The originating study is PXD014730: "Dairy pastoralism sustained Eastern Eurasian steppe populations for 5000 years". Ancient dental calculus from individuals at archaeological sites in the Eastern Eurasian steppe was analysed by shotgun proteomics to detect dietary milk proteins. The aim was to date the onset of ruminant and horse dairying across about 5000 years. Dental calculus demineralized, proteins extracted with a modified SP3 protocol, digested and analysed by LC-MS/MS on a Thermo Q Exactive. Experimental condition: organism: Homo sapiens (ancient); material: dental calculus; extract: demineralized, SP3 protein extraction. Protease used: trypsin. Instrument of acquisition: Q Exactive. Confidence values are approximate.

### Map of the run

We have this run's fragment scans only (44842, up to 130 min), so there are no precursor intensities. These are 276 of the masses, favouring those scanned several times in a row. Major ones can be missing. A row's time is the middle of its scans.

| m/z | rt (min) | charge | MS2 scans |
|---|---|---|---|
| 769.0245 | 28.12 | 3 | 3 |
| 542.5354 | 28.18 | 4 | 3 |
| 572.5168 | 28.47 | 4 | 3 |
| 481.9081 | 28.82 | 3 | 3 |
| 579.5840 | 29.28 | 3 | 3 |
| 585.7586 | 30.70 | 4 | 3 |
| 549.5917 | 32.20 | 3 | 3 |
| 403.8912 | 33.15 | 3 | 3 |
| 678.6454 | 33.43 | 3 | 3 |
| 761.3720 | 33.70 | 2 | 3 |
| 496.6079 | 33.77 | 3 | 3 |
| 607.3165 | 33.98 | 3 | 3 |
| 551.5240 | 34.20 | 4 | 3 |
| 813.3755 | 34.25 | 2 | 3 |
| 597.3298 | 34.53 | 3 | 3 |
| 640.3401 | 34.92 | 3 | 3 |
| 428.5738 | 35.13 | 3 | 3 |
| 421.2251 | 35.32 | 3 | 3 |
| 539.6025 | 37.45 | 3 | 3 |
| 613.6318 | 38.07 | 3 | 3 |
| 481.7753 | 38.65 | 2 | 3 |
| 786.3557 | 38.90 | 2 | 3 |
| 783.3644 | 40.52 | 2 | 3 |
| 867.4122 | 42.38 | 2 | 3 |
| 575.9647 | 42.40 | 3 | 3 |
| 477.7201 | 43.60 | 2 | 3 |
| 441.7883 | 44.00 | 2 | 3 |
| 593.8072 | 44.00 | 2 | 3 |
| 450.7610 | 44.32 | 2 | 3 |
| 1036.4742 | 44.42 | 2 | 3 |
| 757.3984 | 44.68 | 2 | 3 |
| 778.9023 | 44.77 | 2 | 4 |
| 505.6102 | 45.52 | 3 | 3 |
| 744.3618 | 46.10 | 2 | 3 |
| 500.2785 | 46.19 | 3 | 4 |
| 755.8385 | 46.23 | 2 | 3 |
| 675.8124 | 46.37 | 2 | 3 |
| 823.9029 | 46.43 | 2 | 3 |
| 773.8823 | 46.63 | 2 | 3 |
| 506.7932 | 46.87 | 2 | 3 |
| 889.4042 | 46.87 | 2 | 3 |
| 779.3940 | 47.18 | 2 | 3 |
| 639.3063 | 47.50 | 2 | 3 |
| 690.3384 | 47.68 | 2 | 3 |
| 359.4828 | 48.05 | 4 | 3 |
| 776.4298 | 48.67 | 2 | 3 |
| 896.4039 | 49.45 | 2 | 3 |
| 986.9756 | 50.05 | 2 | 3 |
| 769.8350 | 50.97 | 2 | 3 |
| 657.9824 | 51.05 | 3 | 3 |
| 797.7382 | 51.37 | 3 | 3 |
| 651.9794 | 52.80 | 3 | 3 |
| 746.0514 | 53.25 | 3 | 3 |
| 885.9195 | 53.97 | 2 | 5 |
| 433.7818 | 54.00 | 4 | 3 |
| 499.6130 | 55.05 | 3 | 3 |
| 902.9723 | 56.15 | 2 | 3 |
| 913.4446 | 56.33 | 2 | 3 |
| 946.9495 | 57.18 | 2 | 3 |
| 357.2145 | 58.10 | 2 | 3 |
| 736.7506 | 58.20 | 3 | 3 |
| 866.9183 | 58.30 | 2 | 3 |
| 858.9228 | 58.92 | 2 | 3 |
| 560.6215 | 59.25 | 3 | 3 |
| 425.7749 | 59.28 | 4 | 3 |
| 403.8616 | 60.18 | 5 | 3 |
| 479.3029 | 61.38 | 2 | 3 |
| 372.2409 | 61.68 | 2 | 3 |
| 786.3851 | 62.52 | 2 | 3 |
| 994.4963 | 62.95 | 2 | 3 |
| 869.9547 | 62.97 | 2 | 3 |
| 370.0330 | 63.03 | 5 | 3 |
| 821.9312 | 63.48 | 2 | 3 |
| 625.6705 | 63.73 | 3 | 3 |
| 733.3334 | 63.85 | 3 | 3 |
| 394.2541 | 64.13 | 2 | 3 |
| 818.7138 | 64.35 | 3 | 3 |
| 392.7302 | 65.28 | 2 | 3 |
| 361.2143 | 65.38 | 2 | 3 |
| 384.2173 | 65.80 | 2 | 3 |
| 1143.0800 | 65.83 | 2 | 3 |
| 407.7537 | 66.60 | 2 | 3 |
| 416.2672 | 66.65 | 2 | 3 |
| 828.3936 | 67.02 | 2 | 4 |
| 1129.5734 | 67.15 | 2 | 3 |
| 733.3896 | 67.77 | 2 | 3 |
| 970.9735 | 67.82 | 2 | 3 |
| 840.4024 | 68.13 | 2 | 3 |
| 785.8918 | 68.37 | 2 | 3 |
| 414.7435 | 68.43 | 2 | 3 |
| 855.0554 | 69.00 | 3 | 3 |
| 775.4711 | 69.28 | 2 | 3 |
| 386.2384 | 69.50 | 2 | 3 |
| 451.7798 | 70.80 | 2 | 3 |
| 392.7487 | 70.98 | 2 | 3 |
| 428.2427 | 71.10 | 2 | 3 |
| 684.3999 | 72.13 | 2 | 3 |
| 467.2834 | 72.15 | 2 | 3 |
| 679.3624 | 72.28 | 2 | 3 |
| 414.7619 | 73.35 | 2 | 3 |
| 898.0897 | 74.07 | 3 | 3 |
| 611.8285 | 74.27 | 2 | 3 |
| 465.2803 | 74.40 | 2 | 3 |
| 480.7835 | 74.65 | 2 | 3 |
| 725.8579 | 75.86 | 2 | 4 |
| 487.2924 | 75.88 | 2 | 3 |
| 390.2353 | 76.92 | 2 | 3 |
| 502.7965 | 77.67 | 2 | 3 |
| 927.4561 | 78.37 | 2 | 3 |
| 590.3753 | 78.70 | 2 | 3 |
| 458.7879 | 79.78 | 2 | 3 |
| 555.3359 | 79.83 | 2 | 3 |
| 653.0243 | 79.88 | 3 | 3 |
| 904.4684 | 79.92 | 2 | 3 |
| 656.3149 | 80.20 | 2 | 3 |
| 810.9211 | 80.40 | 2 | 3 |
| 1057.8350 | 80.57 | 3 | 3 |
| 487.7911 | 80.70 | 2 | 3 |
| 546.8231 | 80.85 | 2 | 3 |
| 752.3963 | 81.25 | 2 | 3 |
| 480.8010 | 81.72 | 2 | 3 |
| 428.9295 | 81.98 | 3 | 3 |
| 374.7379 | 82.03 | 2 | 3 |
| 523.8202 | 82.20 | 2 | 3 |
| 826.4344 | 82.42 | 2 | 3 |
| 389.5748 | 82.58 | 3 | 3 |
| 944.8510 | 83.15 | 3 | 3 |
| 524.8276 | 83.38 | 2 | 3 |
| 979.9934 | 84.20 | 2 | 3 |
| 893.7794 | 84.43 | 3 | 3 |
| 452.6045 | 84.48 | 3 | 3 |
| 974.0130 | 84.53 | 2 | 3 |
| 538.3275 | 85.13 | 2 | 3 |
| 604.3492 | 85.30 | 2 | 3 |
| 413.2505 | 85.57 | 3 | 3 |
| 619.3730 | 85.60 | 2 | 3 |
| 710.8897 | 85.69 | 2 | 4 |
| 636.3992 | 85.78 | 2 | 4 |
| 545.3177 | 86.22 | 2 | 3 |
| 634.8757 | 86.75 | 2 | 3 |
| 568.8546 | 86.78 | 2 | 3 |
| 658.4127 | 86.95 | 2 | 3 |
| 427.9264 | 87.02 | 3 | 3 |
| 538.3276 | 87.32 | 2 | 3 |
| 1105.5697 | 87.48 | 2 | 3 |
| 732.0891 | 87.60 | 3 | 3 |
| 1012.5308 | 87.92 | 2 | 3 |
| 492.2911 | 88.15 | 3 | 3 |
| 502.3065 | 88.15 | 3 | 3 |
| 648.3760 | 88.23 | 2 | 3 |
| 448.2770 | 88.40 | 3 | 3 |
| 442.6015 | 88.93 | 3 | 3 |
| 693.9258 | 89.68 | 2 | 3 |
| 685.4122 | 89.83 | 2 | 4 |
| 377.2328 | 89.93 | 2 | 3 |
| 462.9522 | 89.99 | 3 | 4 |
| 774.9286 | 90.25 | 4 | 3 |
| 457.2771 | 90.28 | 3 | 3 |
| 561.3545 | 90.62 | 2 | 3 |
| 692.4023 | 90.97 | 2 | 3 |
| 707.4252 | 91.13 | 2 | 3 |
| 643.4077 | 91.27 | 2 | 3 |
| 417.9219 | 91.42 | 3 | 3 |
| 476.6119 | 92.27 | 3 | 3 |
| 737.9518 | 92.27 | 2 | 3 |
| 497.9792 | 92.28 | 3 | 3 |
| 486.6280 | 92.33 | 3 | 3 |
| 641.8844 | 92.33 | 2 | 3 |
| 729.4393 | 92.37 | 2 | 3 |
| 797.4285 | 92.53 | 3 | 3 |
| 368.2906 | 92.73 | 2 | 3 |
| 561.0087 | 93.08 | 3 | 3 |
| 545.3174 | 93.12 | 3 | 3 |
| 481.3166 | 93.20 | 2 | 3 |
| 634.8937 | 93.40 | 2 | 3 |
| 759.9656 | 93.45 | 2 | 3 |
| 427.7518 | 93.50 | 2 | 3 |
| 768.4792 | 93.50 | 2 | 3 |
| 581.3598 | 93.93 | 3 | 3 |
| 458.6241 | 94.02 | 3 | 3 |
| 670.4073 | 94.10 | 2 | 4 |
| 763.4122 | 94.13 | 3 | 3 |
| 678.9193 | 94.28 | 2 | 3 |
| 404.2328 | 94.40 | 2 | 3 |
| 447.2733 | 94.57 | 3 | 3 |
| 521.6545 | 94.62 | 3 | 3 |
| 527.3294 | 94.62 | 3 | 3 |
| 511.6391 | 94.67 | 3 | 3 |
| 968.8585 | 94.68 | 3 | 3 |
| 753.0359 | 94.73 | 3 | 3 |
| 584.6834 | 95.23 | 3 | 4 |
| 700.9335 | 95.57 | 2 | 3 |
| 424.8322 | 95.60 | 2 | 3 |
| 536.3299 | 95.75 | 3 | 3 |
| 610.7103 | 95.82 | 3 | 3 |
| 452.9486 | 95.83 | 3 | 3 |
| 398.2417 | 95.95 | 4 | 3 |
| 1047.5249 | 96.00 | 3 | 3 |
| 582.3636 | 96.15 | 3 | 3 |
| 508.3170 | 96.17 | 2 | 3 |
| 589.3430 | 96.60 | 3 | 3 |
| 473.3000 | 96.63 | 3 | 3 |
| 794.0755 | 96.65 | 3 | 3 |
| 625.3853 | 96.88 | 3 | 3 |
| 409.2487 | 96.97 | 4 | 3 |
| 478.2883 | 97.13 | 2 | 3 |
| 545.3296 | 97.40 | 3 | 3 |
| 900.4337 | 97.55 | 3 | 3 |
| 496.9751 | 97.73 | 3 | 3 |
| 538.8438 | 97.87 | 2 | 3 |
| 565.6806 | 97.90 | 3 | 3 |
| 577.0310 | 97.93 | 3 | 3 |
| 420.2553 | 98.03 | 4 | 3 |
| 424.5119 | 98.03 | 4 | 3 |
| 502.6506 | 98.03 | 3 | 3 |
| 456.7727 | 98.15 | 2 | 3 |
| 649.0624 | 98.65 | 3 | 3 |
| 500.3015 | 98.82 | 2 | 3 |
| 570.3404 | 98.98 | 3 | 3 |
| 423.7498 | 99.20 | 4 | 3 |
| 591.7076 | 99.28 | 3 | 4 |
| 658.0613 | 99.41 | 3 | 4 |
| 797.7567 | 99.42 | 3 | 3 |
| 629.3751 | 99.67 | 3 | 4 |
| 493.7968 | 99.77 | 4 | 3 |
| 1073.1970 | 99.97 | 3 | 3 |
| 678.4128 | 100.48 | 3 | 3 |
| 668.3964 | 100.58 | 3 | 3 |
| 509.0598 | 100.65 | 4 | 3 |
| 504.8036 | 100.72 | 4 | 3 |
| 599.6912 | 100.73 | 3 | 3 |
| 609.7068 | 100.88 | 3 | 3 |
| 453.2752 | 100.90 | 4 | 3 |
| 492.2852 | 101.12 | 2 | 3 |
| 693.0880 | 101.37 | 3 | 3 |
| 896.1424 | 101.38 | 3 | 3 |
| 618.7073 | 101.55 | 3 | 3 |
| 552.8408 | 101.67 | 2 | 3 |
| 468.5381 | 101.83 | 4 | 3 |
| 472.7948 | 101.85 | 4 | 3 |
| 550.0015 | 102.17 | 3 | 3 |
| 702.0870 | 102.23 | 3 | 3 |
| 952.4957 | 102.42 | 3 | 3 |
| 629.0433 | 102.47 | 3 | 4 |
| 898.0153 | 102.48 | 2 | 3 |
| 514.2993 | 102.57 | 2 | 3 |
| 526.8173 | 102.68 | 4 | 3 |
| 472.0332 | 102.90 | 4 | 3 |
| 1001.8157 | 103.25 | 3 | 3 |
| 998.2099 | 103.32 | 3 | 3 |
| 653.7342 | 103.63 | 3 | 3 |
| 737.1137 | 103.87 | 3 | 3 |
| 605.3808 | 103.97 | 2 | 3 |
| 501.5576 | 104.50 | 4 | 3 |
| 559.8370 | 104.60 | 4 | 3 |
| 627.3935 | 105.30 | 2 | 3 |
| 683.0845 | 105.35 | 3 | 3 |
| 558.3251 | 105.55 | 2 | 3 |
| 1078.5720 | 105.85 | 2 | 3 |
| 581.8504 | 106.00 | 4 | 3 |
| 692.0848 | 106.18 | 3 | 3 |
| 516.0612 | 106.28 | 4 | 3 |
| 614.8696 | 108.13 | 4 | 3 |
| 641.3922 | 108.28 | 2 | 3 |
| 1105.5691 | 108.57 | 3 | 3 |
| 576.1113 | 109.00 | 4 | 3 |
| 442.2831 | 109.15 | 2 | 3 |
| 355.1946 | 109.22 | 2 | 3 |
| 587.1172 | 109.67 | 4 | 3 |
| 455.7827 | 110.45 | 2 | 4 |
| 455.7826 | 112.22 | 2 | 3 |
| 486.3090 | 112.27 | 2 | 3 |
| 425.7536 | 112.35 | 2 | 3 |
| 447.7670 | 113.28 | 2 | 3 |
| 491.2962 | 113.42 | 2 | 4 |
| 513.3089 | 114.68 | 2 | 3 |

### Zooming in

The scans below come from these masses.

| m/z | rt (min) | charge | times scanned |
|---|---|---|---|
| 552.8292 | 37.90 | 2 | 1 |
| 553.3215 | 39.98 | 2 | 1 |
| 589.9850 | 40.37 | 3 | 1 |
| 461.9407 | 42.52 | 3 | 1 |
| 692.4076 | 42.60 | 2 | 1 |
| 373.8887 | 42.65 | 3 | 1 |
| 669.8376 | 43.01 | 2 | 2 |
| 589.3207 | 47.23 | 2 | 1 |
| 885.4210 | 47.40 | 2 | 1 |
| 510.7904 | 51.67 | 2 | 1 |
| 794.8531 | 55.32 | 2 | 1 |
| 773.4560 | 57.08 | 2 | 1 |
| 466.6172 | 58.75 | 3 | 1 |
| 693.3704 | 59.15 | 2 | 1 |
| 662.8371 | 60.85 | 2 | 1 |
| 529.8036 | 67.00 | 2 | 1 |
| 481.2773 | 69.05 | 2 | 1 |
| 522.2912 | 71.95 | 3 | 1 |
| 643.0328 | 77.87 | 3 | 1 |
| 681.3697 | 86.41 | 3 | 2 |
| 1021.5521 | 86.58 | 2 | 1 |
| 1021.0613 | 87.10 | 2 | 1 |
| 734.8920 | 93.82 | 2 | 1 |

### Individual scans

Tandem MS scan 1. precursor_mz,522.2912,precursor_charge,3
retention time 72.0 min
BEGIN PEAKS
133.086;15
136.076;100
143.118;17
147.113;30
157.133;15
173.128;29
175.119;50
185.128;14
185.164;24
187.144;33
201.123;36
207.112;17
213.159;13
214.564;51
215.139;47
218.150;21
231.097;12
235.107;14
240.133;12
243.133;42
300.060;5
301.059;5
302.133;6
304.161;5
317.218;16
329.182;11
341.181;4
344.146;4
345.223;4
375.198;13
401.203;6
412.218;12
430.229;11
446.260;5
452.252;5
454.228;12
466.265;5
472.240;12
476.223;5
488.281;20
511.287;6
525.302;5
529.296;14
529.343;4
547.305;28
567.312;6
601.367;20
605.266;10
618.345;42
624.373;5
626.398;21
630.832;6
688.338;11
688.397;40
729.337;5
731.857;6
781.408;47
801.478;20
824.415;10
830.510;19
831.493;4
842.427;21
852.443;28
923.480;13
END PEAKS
Annotated peaks: 147.113 [y1], 218.150 [y2], 317.218 [y3], 446.260 [y4], 547.305 [y5], 618.345 [y6], 781.408 [y7], 852.443 [y8], 923.480 [y9], 201.123 [b2], 529.296 [b6], 240.133 [b3-H2O], 511.287 [b6-H2O], 624.373 [b7-H2O], 173.128 [a2], 302.133 [int. ATE], 329.182 [int. GSLA], 401.203 [int. ATEV], 136.076 [Y immonium]
Possible sequences:
* VTGSLALAAYATEVAK	confident

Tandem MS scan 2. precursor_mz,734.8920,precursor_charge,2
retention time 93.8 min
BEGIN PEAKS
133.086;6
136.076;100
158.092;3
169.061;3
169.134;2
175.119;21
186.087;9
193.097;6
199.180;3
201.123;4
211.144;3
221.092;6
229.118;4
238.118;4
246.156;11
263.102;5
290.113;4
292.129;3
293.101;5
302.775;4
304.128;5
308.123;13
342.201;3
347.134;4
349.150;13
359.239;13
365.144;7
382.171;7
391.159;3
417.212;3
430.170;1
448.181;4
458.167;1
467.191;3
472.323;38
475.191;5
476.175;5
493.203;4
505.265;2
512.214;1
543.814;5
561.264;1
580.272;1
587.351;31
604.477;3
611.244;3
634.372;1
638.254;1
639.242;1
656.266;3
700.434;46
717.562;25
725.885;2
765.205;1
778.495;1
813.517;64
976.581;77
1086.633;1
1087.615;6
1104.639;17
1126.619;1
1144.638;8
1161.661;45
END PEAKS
Annotated peaks: 175.119 [y1], 246.156 [y2], 359.239 [y3], 472.323 [y4], 587.351 [y5], 700.434 [y6], 813.517 [y7], 976.581 [y8], 1104.639 [y9], 1161.661 [y10], 308.123 [b3], 365.144 [b4], 493.203 [b5], 656.266 [b6], 158.092 [y1-NH3], 1086.633 [y9-H2O], 1087.615 [y9-NH3], 543.814 [y9-H2O++], 1144.638 [y10-NH3], 290.113 [b3-H2O], 347.134 [b4-H2O], 475.191 [b5-H2O], 476.175 [b5-NH3], 638.254 [b6-H2O], 639.242 [b6-NH3], 725.885 [prec-H2O++], 186.087 [int. GQ], 193.097 [int. GY-CO], 201.123 [int. LD-CO], 221.092 [int. GY], 229.118 [int. LD], 292.129 [int. QY], 342.201 [int. LLD], 349.150 [int. YGQ], 505.265 [int. YLLD], 512.214 [int. YGQY], 136.076 [Y immonium]
Possible sequences:
* SGYGQYLLDLLAR	possible
* SGYGQYLLDILAR	possible

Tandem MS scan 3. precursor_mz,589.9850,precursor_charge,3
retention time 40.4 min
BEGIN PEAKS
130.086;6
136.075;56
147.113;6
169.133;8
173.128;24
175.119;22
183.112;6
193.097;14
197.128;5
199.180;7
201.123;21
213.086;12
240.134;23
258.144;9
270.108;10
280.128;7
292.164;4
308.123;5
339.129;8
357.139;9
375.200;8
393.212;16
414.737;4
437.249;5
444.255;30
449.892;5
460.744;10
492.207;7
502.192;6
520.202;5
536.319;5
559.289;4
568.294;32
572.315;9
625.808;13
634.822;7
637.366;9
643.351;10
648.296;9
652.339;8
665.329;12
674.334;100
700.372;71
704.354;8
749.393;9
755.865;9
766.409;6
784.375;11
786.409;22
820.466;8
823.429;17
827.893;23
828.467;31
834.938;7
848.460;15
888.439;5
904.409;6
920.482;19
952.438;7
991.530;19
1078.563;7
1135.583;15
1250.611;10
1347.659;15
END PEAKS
Annotated peaks: 175.119 [y1], 437.249 [y3], 536.319 [y4], 637.366 [y5], 766.409 [y6], 823.429 [y7], 920.482 [y8], 460.744 [y8++], 786.409 [y14++], 834.938 [y15++], 197.128 [b2], 848.460 [b8], 169.133 [a2], 820.466 [a8], 652.339 [int. PRTAPE], 136.075 [Y immonium]
Possible sequences:
* VPPRTAPEPGETVYVR	confident

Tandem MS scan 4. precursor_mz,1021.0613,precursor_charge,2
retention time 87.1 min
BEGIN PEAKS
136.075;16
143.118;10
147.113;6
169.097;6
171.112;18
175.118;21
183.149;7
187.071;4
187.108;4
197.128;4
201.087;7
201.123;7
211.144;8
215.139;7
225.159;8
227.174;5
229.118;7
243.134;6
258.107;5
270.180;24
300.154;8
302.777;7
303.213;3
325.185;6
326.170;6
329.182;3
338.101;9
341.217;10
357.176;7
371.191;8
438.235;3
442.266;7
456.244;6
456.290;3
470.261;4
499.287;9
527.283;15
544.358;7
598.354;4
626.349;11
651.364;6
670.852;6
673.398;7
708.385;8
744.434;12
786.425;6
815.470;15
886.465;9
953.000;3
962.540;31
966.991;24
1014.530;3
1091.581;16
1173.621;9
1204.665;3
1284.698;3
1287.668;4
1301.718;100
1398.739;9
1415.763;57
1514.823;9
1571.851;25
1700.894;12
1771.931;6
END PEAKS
Annotated peaks: 147.113 [y1], 303.213 [y2], 544.358 [y4], 673.398 [y5], 744.434 [y6], 815.470 [y7], 962.540 [y8], 1091.581 [y9], 1204.665 [y10], 1301.718 [y11], 651.364 [y11++], 1415.763 [y12], 708.385 [y12++], 1514.823 [y13], 1571.851 [y14], 786.425 [y14++], 1700.894 [y15], 1771.931 [y16], 886.465 [y16++], 171.112 [b2], 270.180 [b3], 341.217 [b4], 470.261 [b5], 527.283 [b6], 626.349 [b7], 1284.698 [y11-NH3], 1398.739 [y12-NH3], 143.118 [a2], 442.266 [a5], 499.287 [a6], 598.354 [a7], 183.149 [int. PL-CO], 187.071 [int. EG], 201.087 [int. AE], 211.144 [int. PL], 215.139 [int. LE-CO], 243.134 [int. LE], 258.107 [int. EQ], 300.154 [int. VAE], 325.185 [int. NPL], 357.176 [int. VAEG], 371.191 [int. EQL]
Possible sequences:
* GLVAEGVNPLEFAAEQLRK	confident

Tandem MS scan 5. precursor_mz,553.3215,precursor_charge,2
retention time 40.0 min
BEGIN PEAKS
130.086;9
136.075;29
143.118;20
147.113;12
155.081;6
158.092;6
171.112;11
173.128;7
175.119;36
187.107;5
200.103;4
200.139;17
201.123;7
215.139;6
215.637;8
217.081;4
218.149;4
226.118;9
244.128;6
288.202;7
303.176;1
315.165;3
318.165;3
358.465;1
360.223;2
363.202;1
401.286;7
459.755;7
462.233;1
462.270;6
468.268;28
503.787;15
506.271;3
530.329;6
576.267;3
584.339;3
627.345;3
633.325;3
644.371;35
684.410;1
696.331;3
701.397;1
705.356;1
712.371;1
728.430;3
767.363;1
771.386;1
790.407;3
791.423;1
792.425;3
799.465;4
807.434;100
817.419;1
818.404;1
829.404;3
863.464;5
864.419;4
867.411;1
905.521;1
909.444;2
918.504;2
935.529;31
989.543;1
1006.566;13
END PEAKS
Annotated peaks: 175.119 [y1], 288.202 [y2], 401.286 [y3], 530.329 [y4], 644.371 [y5], 807.434 [y6], 935.529 [y7], 468.268 [y7++], 1006.566 [y8], 503.787 [y8++], 171.112 [b2], 462.270 [b4], 705.356 [b6], 158.092 [y1-NH3], 627.345 [y5-NH3], 790.407 [y6-NH3], 918.504 [y7-NH3], 459.755 [y7-NH3++], 989.543 [y8-NH3], 143.118 [a2], 200.139 [int. AK], 363.202 [int. AKY], 136.075 [Y immonium]
Possible sequences:
* VAKYNQ[+0.9840]LLR	confident

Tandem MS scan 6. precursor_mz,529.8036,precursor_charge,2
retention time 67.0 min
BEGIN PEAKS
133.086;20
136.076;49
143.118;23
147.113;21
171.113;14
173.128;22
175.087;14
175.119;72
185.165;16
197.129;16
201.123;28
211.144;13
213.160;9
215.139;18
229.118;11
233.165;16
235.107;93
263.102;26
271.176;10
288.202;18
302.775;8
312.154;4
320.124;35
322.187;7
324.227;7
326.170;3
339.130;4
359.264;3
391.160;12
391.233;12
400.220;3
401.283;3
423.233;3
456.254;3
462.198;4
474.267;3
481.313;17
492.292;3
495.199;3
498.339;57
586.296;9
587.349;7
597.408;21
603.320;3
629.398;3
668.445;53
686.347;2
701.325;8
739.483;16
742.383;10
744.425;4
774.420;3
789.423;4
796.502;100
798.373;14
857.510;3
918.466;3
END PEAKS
Annotated peaks: 175.119 [y1], 288.202 [y2], 401.283 [y3], 498.339 [y4], 597.408 [y5], 668.445 [y6], 739.483 [y7], 796.502 [y8], 263.102 [b2], 320.124 [b3], 391.160 [b4], 462.198 [b5], 271.176 [y2-NH3], 481.313 [y4-NH3], 235.107 [a2], 143.118 [int. AV-CO], 171.113 [int. AV], 197.129 [int. VP], 211.144 [int. PI], 324.227 [int. PII]
Possible sequences:
* DFGAAVPIIR	confident

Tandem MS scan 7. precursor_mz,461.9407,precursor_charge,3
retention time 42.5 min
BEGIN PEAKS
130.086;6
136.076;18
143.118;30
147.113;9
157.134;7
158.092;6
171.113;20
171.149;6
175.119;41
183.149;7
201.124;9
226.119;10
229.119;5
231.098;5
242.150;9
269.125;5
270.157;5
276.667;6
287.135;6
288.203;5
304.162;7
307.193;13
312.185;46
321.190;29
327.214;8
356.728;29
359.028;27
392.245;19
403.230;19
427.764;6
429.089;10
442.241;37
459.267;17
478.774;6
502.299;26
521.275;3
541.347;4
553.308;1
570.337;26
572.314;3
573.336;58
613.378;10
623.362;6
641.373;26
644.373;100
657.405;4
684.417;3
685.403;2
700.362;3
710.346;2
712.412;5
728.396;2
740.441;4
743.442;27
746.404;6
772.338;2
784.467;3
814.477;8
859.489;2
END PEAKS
Annotated peaks: 175.119 [y1], 304.162 [y2], 403.230 [y3], 502.299 [y4], 573.336 [y5], 644.373 [y6], 743.442 [y7], 814.477 [y8], 327.214 [b3], 442.241 [b4], 570.337 [b5], 641.373 [b6], 321.190 [b6++], 740.441 [b7], 158.092 [y1-NH3], 287.135 [y2-NH3], 553.308 [b5-NH3], 276.667 [b5-H2O++], 623.362 [b6-H2O], 312.185 [b6-H2O++], 613.378 [a6], 143.118 [int. GI-CO], 171.113 [int. GI], 201.124 [int. ID-CO], 229.119 [int. ID], 242.150 [int. AVA]
Possible sequences:
* RGIDKAVAAVVER	confident

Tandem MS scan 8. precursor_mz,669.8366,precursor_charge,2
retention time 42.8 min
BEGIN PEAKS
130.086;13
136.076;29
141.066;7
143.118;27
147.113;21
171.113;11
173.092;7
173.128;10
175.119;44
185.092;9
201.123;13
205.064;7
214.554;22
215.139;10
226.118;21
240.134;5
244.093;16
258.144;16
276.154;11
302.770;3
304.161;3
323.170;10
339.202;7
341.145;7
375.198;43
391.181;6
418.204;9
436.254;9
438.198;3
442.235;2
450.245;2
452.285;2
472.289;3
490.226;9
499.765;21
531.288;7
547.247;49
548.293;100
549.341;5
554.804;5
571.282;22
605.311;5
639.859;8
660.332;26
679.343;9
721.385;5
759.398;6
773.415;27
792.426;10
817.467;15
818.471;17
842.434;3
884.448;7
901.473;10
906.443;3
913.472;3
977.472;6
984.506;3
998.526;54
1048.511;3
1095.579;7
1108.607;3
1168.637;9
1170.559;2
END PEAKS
Annotated peaks: 175.119 [y1], 304.161 [y2], 375.198 [y3], 490.226 [y4], 547.247 [y5], 660.332 [y6], 773.415 [y7], 901.473 [y8], 998.526 [y9], 499.765 [y9++], 1095.579 [y10], 548.293 [y10++], 244.093 [b3], 341.145 [b4], 438.198 [b5], 679.343 [b7], 792.426 [b8], 884.448 [y8-NH3], 442.235 [y8-H2O++], 143.118 [int. IG-CO], 171.113 [int. IG], 226.118 [int. PQ], 323.170 [int. PPQ], 339.202 [int. PQL], 436.254 [int. PPQL], 452.285 [int. PQLI], 549.341 [int. PPQLI]
Possible sequences:
* AGDPPQLIGDAER	confident

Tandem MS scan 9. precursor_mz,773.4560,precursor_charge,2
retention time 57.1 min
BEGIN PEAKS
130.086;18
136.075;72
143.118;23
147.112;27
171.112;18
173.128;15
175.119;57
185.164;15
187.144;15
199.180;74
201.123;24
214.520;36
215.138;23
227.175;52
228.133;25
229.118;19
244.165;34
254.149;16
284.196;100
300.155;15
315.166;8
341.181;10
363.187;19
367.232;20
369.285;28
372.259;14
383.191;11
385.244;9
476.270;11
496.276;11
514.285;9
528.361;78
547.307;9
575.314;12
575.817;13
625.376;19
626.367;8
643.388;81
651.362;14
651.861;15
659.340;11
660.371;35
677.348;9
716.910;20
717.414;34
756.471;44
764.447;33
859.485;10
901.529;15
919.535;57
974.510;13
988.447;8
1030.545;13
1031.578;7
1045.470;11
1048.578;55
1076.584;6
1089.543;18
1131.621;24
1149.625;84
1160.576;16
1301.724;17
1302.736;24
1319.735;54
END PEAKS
Annotated peaks: 147.112 [y1], 244.165 [y2], 372.259 [y3], 528.361 [y4], 643.388 [y5], 756.471 [y6], 919.535 [y7], 1048.578 [y8], 1149.625 [y9], 575.314 [y9++], 1319.735 [y11], 660.371 [y11++], 716.910 [y12++], 227.175 [b2], 284.196 [b3], 1302.736 [b11], 130.086 [y1-NH3], 625.376 [y5-H2O], 901.529 [y7-H2O], 1131.621 [y9-H2O], 1301.724 [y11-H2O], 651.362 [y11-H2O++], 651.861 [y11-NH3++], 199.180 [a2], 764.447 [prec-H2O++], 143.118 [int. LG-CO], 171.112 [int. LG], 187.144 [int. LT-CO], 201.123 [int. LD-CO], 215.138 [int. LT], 229.118 [int. LD], 385.244 [int. LGLT], 136.075 [Y immonium], 575.817 [y9++ M+1], 717.414 [y12++ M+1]
Possible sequences:
* ILGLTEYLDRKPK	confident

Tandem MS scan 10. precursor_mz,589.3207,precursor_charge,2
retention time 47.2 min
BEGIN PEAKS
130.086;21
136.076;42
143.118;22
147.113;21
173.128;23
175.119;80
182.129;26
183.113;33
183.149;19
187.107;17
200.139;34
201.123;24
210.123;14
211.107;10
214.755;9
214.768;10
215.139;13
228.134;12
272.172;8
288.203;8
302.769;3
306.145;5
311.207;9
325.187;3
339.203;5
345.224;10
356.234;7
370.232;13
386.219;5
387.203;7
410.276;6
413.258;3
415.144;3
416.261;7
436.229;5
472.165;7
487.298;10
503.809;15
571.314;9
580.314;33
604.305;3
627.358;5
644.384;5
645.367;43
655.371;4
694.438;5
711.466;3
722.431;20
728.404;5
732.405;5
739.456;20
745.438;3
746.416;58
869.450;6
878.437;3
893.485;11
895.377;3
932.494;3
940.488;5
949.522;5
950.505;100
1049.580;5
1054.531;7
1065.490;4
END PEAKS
Annotated peaks: 175.119 [y1], 288.203 [y2], 345.224 [y3], 416.261 [y4], 487.298 [y5], 645.367 [y7], 746.416 [y8], 893.485 [y9], 950.505 [y10], 1049.580 [y11], 228.134 [b2], 571.314 [y6-NH3], 627.358 [y7-H2O], 728.404 [y8-H2O], 932.494 [y10-H2O], 210.123 [b2-H2O], 211.107 [b2-NH3], 200.139 [a2], 580.314 [prec-H2O++], 306.145 [int. GFT]
Possible sequences:
* QVGFTGTAAGLR	confident

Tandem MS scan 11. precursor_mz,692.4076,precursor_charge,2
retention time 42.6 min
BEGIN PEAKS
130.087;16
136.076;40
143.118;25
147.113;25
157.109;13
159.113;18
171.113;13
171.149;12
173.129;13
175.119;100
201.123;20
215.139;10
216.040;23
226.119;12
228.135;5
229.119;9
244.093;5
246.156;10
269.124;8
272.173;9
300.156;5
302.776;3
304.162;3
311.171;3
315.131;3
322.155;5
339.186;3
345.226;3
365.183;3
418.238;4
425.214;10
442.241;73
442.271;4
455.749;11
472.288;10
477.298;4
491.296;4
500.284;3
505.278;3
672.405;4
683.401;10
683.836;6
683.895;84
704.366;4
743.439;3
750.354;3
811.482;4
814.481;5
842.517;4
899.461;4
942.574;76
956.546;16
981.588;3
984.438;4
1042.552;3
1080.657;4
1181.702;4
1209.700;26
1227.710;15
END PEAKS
Same neutral mass as scan 7, in a different charge state and at about the same time. Shared peaks include that scan's b4, y1, y2, y7 and y8.
Annotated peaks: 175.119 [y1], 304.162 [y2], 743.439 [y7], 814.481 [y8], 942.574 [y9], 1227.710 [y12], 442.241 [b4], 811.482 [b8], 981.588 [b10], 491.296 [b10++], 1080.657 [b11], 1209.700 [b12], 157.109 [y1-H2O], 425.214 [b4-NH3], 1181.702 [a12], 683.401 [prec-H2O++], 683.895 [prec-NH3++], 143.118 [int. GI-CO], 171.113 [int. GI], 201.123 [int. ID-CO], 229.119 [int. ID]
Possible sequences:
* RGIDKAVAAVVER	confident

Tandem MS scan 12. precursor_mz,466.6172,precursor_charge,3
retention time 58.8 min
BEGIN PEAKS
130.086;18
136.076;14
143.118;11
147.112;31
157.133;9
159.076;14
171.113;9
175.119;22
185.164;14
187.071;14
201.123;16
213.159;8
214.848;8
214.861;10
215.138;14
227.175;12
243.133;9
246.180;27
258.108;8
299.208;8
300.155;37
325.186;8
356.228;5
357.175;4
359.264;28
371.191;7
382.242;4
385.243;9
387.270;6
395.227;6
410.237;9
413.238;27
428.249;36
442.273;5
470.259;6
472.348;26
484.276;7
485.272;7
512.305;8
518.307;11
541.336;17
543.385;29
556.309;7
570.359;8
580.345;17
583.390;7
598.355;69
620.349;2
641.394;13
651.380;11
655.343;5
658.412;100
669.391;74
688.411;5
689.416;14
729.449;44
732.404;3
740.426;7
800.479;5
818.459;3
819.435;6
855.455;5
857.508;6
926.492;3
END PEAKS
Annotated peaks: 147.112 [y1], 246.180 [y2], 359.264 [y3], 472.348 [y4], 543.385 [y5], 658.412 [y6], 729.449 [y7], 800.479 [y8], 857.508 [y9], 299.208 [b3], 428.249 [b4], 541.336 [b5], 598.355 [b6], 669.391 [b7], 740.426 [b8], 855.455 [b9], 926.492 [b10], 130.086 [y1-NH3], 410.237 [b4-H2O], 580.345 [b6-H2O], 651.380 [b7-H2O], 570.359 [a6], 641.394 [a7], 143.118 [int. GI-CO], 159.076 [int. AN[+0.9840]-CO], 171.113 [int. GI], 185.164 [int. LV-CO], 187.071 [int. AN[+0.9840]], 213.159 [int. LV], 215.138 [int. IE-CO], 227.175 [int. LL], 243.133 [int. IE], 258.108 [int. AAN[+0.9840]], 300.155 [int. GIE], 371.191 [int. ELGA], 413.238 [int. GIEL]
Possible sequences:
* KGIELGAAN[+0.9840]ALLVK	confident

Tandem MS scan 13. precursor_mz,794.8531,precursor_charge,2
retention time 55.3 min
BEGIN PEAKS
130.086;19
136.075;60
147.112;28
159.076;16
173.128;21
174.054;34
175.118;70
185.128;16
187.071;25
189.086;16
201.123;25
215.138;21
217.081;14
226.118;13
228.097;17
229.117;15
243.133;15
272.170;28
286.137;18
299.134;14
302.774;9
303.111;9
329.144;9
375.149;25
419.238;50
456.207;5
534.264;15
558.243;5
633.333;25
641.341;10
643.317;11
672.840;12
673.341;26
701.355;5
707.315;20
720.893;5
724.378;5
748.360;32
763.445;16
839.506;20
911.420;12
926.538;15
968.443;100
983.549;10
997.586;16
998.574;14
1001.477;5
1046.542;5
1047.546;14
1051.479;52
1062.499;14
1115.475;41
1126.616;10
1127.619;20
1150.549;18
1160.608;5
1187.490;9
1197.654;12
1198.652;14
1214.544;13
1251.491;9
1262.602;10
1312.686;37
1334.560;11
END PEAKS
Annotated peaks: 175.118 [y1], 272.170 [y2], 419.238 [y3], 534.264 [y4], 633.333 [y5], 748.360 [y6], 911.420 [y7], 968.443 [y8], 1115.475 [y9], 558.243 [y9++], 1214.544 [y10], 189.086 [b2], 375.149 [b4], 1051.479 [y9-CH4SO], 1150.549 [y10-CH4SO], 228.097 [b3-H2O], 456.207 [b5-H2O], 159.076 [int. TG], 187.071 [int. GE], 201.123 [int. EV-CO], 229.117 [int. EV], 286.137 [int. GEV], 136.075 [Y immonium]
Possible sequences:
* STGEVM[+15.9949]GYDVDFPR	confident

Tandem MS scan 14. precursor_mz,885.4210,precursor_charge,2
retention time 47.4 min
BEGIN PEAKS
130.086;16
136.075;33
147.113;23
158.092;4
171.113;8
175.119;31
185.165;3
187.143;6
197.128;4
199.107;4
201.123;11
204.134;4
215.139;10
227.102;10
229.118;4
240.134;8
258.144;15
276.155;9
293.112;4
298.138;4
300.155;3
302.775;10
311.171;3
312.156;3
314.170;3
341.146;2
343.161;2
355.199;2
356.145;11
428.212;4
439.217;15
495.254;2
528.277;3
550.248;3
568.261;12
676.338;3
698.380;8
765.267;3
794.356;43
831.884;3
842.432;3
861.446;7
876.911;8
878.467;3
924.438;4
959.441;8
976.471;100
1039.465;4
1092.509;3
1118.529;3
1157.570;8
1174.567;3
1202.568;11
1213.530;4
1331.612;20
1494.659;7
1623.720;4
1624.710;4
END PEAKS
Annotated peaks: 147.113 [y1], 276.155 [y2], 439.217 [y3], 568.261 [y4], 794.356 [y6], 528.277 [b4], 698.380 [b6], 861.446 [b7], 976.471 [b8], 1202.568 [b10], 1331.612 [b11], 1623.720 [b13], 130.086 [y1-NH3], 258.144 [y2-H2O], 550.248 [y4-H2O], 959.441 [b8-NH3], 1174.567 [a10], 171.113 [int. GI], 199.107 [int. PE-CO], 227.102 [int. PE], 293.112 [int. EY], 300.155 [int. EGI], 356.145 [int. PEE], 136.075 [Y immonium], 1624.710 [b13 M+1]
Possible sequences:
* RIEEGIYDPEEYEK	confident

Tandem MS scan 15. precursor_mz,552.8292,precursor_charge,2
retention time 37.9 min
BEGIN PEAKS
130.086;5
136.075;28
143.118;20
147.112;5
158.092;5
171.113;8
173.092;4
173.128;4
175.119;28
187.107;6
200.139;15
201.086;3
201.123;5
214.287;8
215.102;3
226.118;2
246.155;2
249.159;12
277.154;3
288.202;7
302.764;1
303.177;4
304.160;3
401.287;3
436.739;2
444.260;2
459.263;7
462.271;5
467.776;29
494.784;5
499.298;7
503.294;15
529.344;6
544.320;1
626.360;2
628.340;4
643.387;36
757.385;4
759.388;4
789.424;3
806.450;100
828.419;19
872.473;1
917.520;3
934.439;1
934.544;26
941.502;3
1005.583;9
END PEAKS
Relative to scan 5, this peptide measures about 0.98 Da lighter. Recurring here: that scan's b2, b4, y1, y2 and y3. Shifted by that mass, divided by the ion's charge: that scan's y4 to 529.344, y5 to 643.387, y6 to 806.450, y7 to 934.544, y7++ to 467.776.
Annotated peaks: 175.119 [y1], 288.202 [y2], 401.287 [y3], 529.344 [y4], 643.387 [y5], 806.450 [y6], 934.544 [y7], 467.776 [y7++], 1005.583 [y8], 503.294 [y8++], 171.113 [b2], 462.271 [b4], 158.092 [y1-NH3], 626.360 [y5-NH3], 789.424 [y6-NH3], 917.520 [y7-NH3], 459.263 [y7-NH3++], 494.784 [y8-NH3++], 444.260 [b4-H2O], 143.118 [a2], 544.320 [prec-NH3++], 200.139 [int. AK], 136.075 [Y immonium]
Possible sequences:
* VAKYNQLLR	confident

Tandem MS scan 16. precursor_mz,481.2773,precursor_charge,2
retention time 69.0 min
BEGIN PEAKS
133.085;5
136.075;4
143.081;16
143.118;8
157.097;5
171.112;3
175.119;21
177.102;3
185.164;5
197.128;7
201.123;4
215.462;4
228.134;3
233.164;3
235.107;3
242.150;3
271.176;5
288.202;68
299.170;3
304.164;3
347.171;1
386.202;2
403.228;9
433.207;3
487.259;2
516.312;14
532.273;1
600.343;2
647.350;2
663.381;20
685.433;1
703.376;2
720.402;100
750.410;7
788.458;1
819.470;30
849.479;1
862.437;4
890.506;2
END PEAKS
Annotated peaks: 175.119 [y1], 288.202 [y2], 403.228 [y3], 516.312 [y4], 663.381 [y5], 720.402 [y6], 819.470 [y7], 890.506 [y8], 143.081 [b2], 242.150 [b3], 299.170 [b4], 271.176 [y2-NH3], 386.202 [y3-NH3], 703.376 [y6-NH3], 143.118 [int. AV-CO], 157.097 [int. VG], 171.112 [int. AV], 228.134 [int. AVG], 304.164 [int. VGF], 433.207 [int. GFLD]
Possible sequences:
* AAVGFLDLR	confident

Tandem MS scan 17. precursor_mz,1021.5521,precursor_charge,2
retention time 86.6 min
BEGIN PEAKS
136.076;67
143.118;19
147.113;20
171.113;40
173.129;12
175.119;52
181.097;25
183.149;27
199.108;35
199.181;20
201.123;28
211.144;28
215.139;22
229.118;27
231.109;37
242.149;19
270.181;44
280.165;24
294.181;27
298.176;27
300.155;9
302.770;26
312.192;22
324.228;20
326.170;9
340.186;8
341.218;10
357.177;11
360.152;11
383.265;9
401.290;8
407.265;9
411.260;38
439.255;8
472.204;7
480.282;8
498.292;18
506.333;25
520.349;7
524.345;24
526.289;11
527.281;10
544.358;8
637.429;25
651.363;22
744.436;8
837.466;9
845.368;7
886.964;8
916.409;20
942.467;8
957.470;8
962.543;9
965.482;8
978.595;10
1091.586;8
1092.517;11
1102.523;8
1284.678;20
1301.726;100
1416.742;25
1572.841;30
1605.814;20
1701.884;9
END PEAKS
Compared with scan 4, the neutral mass is about 0.98 Da heavier. The peaks in common include that scan's b6, y1, y4, y6, y8, y9, y11 and y11++. Shifted by that mass, divided by the ion's charge: scan 4's y12 to 1416.742, y14 to 1572.841, y15 to 1701.884, y16++ to 886.964.
Annotated peaks: 147.113 [y1], 544.358 [y4], 744.436 [y6], 962.543 [y8], 1091.586 [y9], 1301.726 [y11], 651.363 [y11++], 1416.742 [y12], 1572.841 [y14], 1701.884 [y15], 886.964 [y16++], 171.113 [b2], 270.181 [b3], 341.218 [b4], 527.281 [b6], 143.118 [a2], 300.155 [int. VAE], 326.170 [int. N[+0.9840]PL], 340.186 [int. PLE], 357.177 [int. VAEG]
Possible sequences:
* GLVAEGVN[+0.9840]PLEFAAEQLRK	confident

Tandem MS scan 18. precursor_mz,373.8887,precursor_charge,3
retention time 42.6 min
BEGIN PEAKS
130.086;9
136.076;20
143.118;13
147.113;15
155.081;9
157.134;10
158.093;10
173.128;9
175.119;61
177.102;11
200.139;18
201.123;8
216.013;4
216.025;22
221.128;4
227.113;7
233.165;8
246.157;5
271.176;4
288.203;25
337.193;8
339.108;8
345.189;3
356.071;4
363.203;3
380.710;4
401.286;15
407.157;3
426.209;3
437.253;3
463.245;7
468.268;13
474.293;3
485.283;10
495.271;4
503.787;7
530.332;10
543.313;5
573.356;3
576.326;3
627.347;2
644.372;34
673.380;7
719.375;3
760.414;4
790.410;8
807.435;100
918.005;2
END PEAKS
Annotated peaks: 175.119 [y1], 288.203 [y2], 401.286 [y3], 530.332 [y4], 644.372 [y5], 807.435 [y6], 468.268 [y7++], 503.787 [y8++], 719.375 [b6], 158.093 [y1-NH3], 271.176 [y2-NH3], 627.347 [y5-NH3], 790.410 [y6-NH3], 495.271 [y8-NH3++], 157.134 [a2], 200.139 [int. AK], 363.203 [int. AKY], 407.157 [int. YNQ[+0.9840]], 136.076 [Y immonium]
Possible sequences:
* IAKYNQ[+0.9840]LLR	confident

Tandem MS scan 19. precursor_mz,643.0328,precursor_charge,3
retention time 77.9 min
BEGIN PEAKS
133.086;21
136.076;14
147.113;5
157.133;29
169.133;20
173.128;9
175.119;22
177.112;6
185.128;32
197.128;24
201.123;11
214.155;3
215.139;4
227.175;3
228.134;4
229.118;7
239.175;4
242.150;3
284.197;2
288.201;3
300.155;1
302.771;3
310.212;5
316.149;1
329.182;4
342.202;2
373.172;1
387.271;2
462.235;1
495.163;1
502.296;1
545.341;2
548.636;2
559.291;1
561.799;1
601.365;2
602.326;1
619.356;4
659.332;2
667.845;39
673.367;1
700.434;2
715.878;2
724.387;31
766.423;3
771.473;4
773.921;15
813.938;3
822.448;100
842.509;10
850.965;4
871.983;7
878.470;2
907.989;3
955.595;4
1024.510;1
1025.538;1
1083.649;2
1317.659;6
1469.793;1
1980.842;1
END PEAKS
Annotated peaks: 175.119 [y1], 288.201 [y2], 619.356 [y5], 766.423 [y6], 1024.510 [y8], 667.845 [y11++], 724.387 [y12++], 773.921 [y13++], 822.448 [y14++], 548.636 [y14+++], 871.983 [y15++], 185.128 [b2], 284.197 [b3], 602.326 [y5-NH3], 1317.659 [y11-NH3], 659.332 [y11-NH3++], 715.878 [y12-NH3++], 813.938 [y14-NH3++], 157.133 [a2], 169.133 [int. VP-CO], 197.128 [int. VP], 310.212 [int. LVP], 136.076 [Y immonium]
Possible sequences:
* ALVPVLPGREEFPYAIR	confident

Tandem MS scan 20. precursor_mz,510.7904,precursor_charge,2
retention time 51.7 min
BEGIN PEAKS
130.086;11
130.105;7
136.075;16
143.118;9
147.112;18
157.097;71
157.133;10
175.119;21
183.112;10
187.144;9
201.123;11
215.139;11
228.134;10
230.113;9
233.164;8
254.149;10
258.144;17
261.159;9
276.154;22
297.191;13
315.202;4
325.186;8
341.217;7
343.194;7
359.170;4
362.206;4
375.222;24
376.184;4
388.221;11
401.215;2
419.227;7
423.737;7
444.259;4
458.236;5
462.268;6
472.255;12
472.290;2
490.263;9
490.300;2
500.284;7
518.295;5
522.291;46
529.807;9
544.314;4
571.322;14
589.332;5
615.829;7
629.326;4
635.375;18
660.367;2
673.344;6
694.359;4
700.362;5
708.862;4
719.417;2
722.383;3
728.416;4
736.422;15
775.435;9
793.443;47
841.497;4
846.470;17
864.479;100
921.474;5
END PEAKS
Annotated peaks: 147.112 [y1], 276.154 [y2], 375.222 [y3], 522.291 [y4], 635.375 [y5], 736.422 [y6], 793.443 [y7], 864.479 [y8], 157.097 [b2], 228.134 [b3], 130.086 [y1-NH3], 258.144 [y2-H2O], 775.435 [y7-H2O], 388.221 [y7-H2O++], 846.470 [y8-H2O], 423.737 [y8-H2O++], 187.144 [int. TI-CO], 215.139 [int. TI], 230.113 [int. AGT], 233.164 [int. IF-CO], 261.159 [int. IF], 343.194 [int. AGTI], 362.206 [int. TIF], 376.184 [int. FVE], 419.227 [int. GTIF]
Possible sequences:
* GVAGTIFVEK	confident

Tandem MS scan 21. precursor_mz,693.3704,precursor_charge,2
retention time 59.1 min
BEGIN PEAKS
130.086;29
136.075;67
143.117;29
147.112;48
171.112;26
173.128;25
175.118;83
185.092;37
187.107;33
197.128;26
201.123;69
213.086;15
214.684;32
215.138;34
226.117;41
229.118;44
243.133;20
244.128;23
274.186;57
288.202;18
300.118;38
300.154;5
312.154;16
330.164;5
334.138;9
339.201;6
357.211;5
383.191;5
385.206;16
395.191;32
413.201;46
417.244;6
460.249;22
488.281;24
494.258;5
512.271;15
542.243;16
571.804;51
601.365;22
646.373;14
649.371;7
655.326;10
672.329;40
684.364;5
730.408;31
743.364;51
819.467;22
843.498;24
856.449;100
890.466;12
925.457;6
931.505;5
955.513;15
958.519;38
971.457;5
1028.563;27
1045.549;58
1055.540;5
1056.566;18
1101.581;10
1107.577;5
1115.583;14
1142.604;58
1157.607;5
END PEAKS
Annotated peaks: 175.118 [y1], 274.186 [y2], 460.249 [y4], 672.329 [y6], 743.364 [y7], 856.449 [y8], 955.513 [y9], 1056.566 [y10], 1157.607 [y11], 229.118 [b2], 330.164 [b3], 312.154 [b3-H2O], 413.201 [b4-H2O], 512.271 [b5-H2O], 201.123 [a2], 684.364 [prec-H2O++]
Possible sequences:
* DITTVIAPDADVR	confident

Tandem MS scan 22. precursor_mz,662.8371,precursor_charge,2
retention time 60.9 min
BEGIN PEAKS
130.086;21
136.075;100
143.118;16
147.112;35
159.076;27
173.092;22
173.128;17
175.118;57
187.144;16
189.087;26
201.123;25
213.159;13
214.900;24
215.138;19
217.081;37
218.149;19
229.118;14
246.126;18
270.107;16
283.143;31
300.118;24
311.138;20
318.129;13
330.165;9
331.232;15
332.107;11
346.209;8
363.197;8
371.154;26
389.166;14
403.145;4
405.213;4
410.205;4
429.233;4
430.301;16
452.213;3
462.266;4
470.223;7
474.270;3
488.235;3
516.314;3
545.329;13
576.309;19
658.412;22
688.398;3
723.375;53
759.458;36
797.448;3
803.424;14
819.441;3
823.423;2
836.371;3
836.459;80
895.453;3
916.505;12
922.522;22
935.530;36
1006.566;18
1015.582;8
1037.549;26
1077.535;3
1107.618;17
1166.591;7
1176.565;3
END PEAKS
Annotated peaks: 147.112 [y1], 218.149 [y2], 331.232 [y3], 430.301 [y4], 545.329 [y5], 658.412 [y6], 759.458 [y7], 922.522 [y8], 1037.549 [y9], 1166.591 [y10], 159.076 [b2], 403.145 [b4], 130.086 [y1-NH3], 201.123 [y2-NH3], 270.107 [b3-H2O], 330.165 [int. TLD], 332.107 [int. SEN[+0.9840]], 429.233 [int. TLDV], 136.075 [Y immonium]
Possible sequences:
* ASEN[+0.9840]YTLDVLAK	confident

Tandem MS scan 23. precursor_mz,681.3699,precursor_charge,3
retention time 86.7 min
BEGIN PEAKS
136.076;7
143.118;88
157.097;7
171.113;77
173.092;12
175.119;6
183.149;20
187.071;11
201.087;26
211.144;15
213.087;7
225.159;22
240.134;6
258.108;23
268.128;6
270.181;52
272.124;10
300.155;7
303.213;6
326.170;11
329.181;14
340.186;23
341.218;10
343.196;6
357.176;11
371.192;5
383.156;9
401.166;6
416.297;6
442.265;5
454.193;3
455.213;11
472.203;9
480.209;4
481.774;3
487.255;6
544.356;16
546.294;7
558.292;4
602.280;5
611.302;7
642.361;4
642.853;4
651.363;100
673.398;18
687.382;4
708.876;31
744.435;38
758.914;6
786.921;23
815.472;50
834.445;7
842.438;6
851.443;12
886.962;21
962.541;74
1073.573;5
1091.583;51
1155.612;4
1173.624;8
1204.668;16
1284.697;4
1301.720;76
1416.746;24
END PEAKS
The same neutral mass as scan 17, in a different charge state and at about the same time. Shared peaks include scan 17's y4, y6, y8, y9, y11, y11++, y12 and y16++.
Annotated peaks: 303.213 [y2], 416.297 [y3], 544.356 [y4], 673.398 [y5], 744.435 [y6], 815.472 [y7], 962.541 [y8], 481.774 [y8++], 1091.583 [y9], 546.294 [y9++], 1204.668 [y10], 1301.720 [y11], 651.363 [y11++], 1416.746 [y12], 708.876 [y12++], 786.921 [y14++], 851.443 [y15++], 886.962 [y16++], 171.113 [b2], 270.181 [b3], 341.218 [b4], 1073.573 [y9-H2O], 1284.697 [y11-NH3], 642.361 [y11-H2O++], 642.853 [y11-NH3++], 842.438 [y15-H2O++], 143.118 [a2], 157.097 [int. GV], 173.092 [int. AE-CO], 183.149 [int. PL-CO], 187.071 [int. EG], 201.087 [int. AE], 211.144 [int. PL], 213.087 [int. N[+0.9840]P], 258.108 [int. EQ], 272.124 [int. GVN[+0.9840]], 300.155 [int. VAE], 326.170 [int. N[+0.9840]PL], 340.186 [int. PLE], 357.176 [int. VAEG], 371.192 [int. EQL], 401.166 [int. EGVN[+0.9840]], 455.213 [int. N[+0.9840]PLE], 487.255 [int. PLEF], 558.292 [int. PLEFA]
Possible sequences:
* GLVAEGVN[+0.9840]PLEFAAEQLRK	confident

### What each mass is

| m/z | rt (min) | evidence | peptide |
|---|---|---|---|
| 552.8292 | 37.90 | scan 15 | VAKYNQLLR |
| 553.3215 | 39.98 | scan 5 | VAKYNQ[+0.9840]LLR |
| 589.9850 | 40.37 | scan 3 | VPPRTAPEPGETVYVR |
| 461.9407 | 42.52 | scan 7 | RGIDKAVAAVVER |
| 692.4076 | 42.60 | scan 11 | RGIDKAVAAVVER |
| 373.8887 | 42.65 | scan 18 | IAKYNQ[+0.9840]LLR |
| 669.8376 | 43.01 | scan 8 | AGDPPQLIGDAER |
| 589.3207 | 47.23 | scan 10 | QVGFTGTAAGLR |
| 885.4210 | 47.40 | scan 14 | RIEEGIYDPEEYEK |
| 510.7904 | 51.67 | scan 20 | GVAGTIFVEK |
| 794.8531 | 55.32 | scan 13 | STGEVM[+15.9949]GYDVDFPR |
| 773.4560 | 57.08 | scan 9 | ILGLTEYLDRKPK |
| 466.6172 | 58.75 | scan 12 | KGIELGAAN[+0.9840]ALLVK |
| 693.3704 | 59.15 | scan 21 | DITTVIAPDADVR |
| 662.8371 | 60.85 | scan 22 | ASEN[+0.9840]YTLDVLAK |
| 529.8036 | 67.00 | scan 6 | DFGAAVPIIR |
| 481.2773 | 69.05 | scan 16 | AAVGFLDLR |
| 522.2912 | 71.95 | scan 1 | VTGSLALAAYATEVAK |
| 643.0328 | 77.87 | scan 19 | ALVPVLPGREEFPYAIR |
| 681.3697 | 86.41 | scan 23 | GLVAEGVN[+0.9840]PLEFAAEQLRK |
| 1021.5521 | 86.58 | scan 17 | GLVAEGVN[+0.9840]PLEFAAEQLRK |
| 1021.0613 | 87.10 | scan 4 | GLVAEGVNPLEFAAEQLRK |
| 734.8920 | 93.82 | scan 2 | SGYGQYLLDLLAR (I or L uncertain) |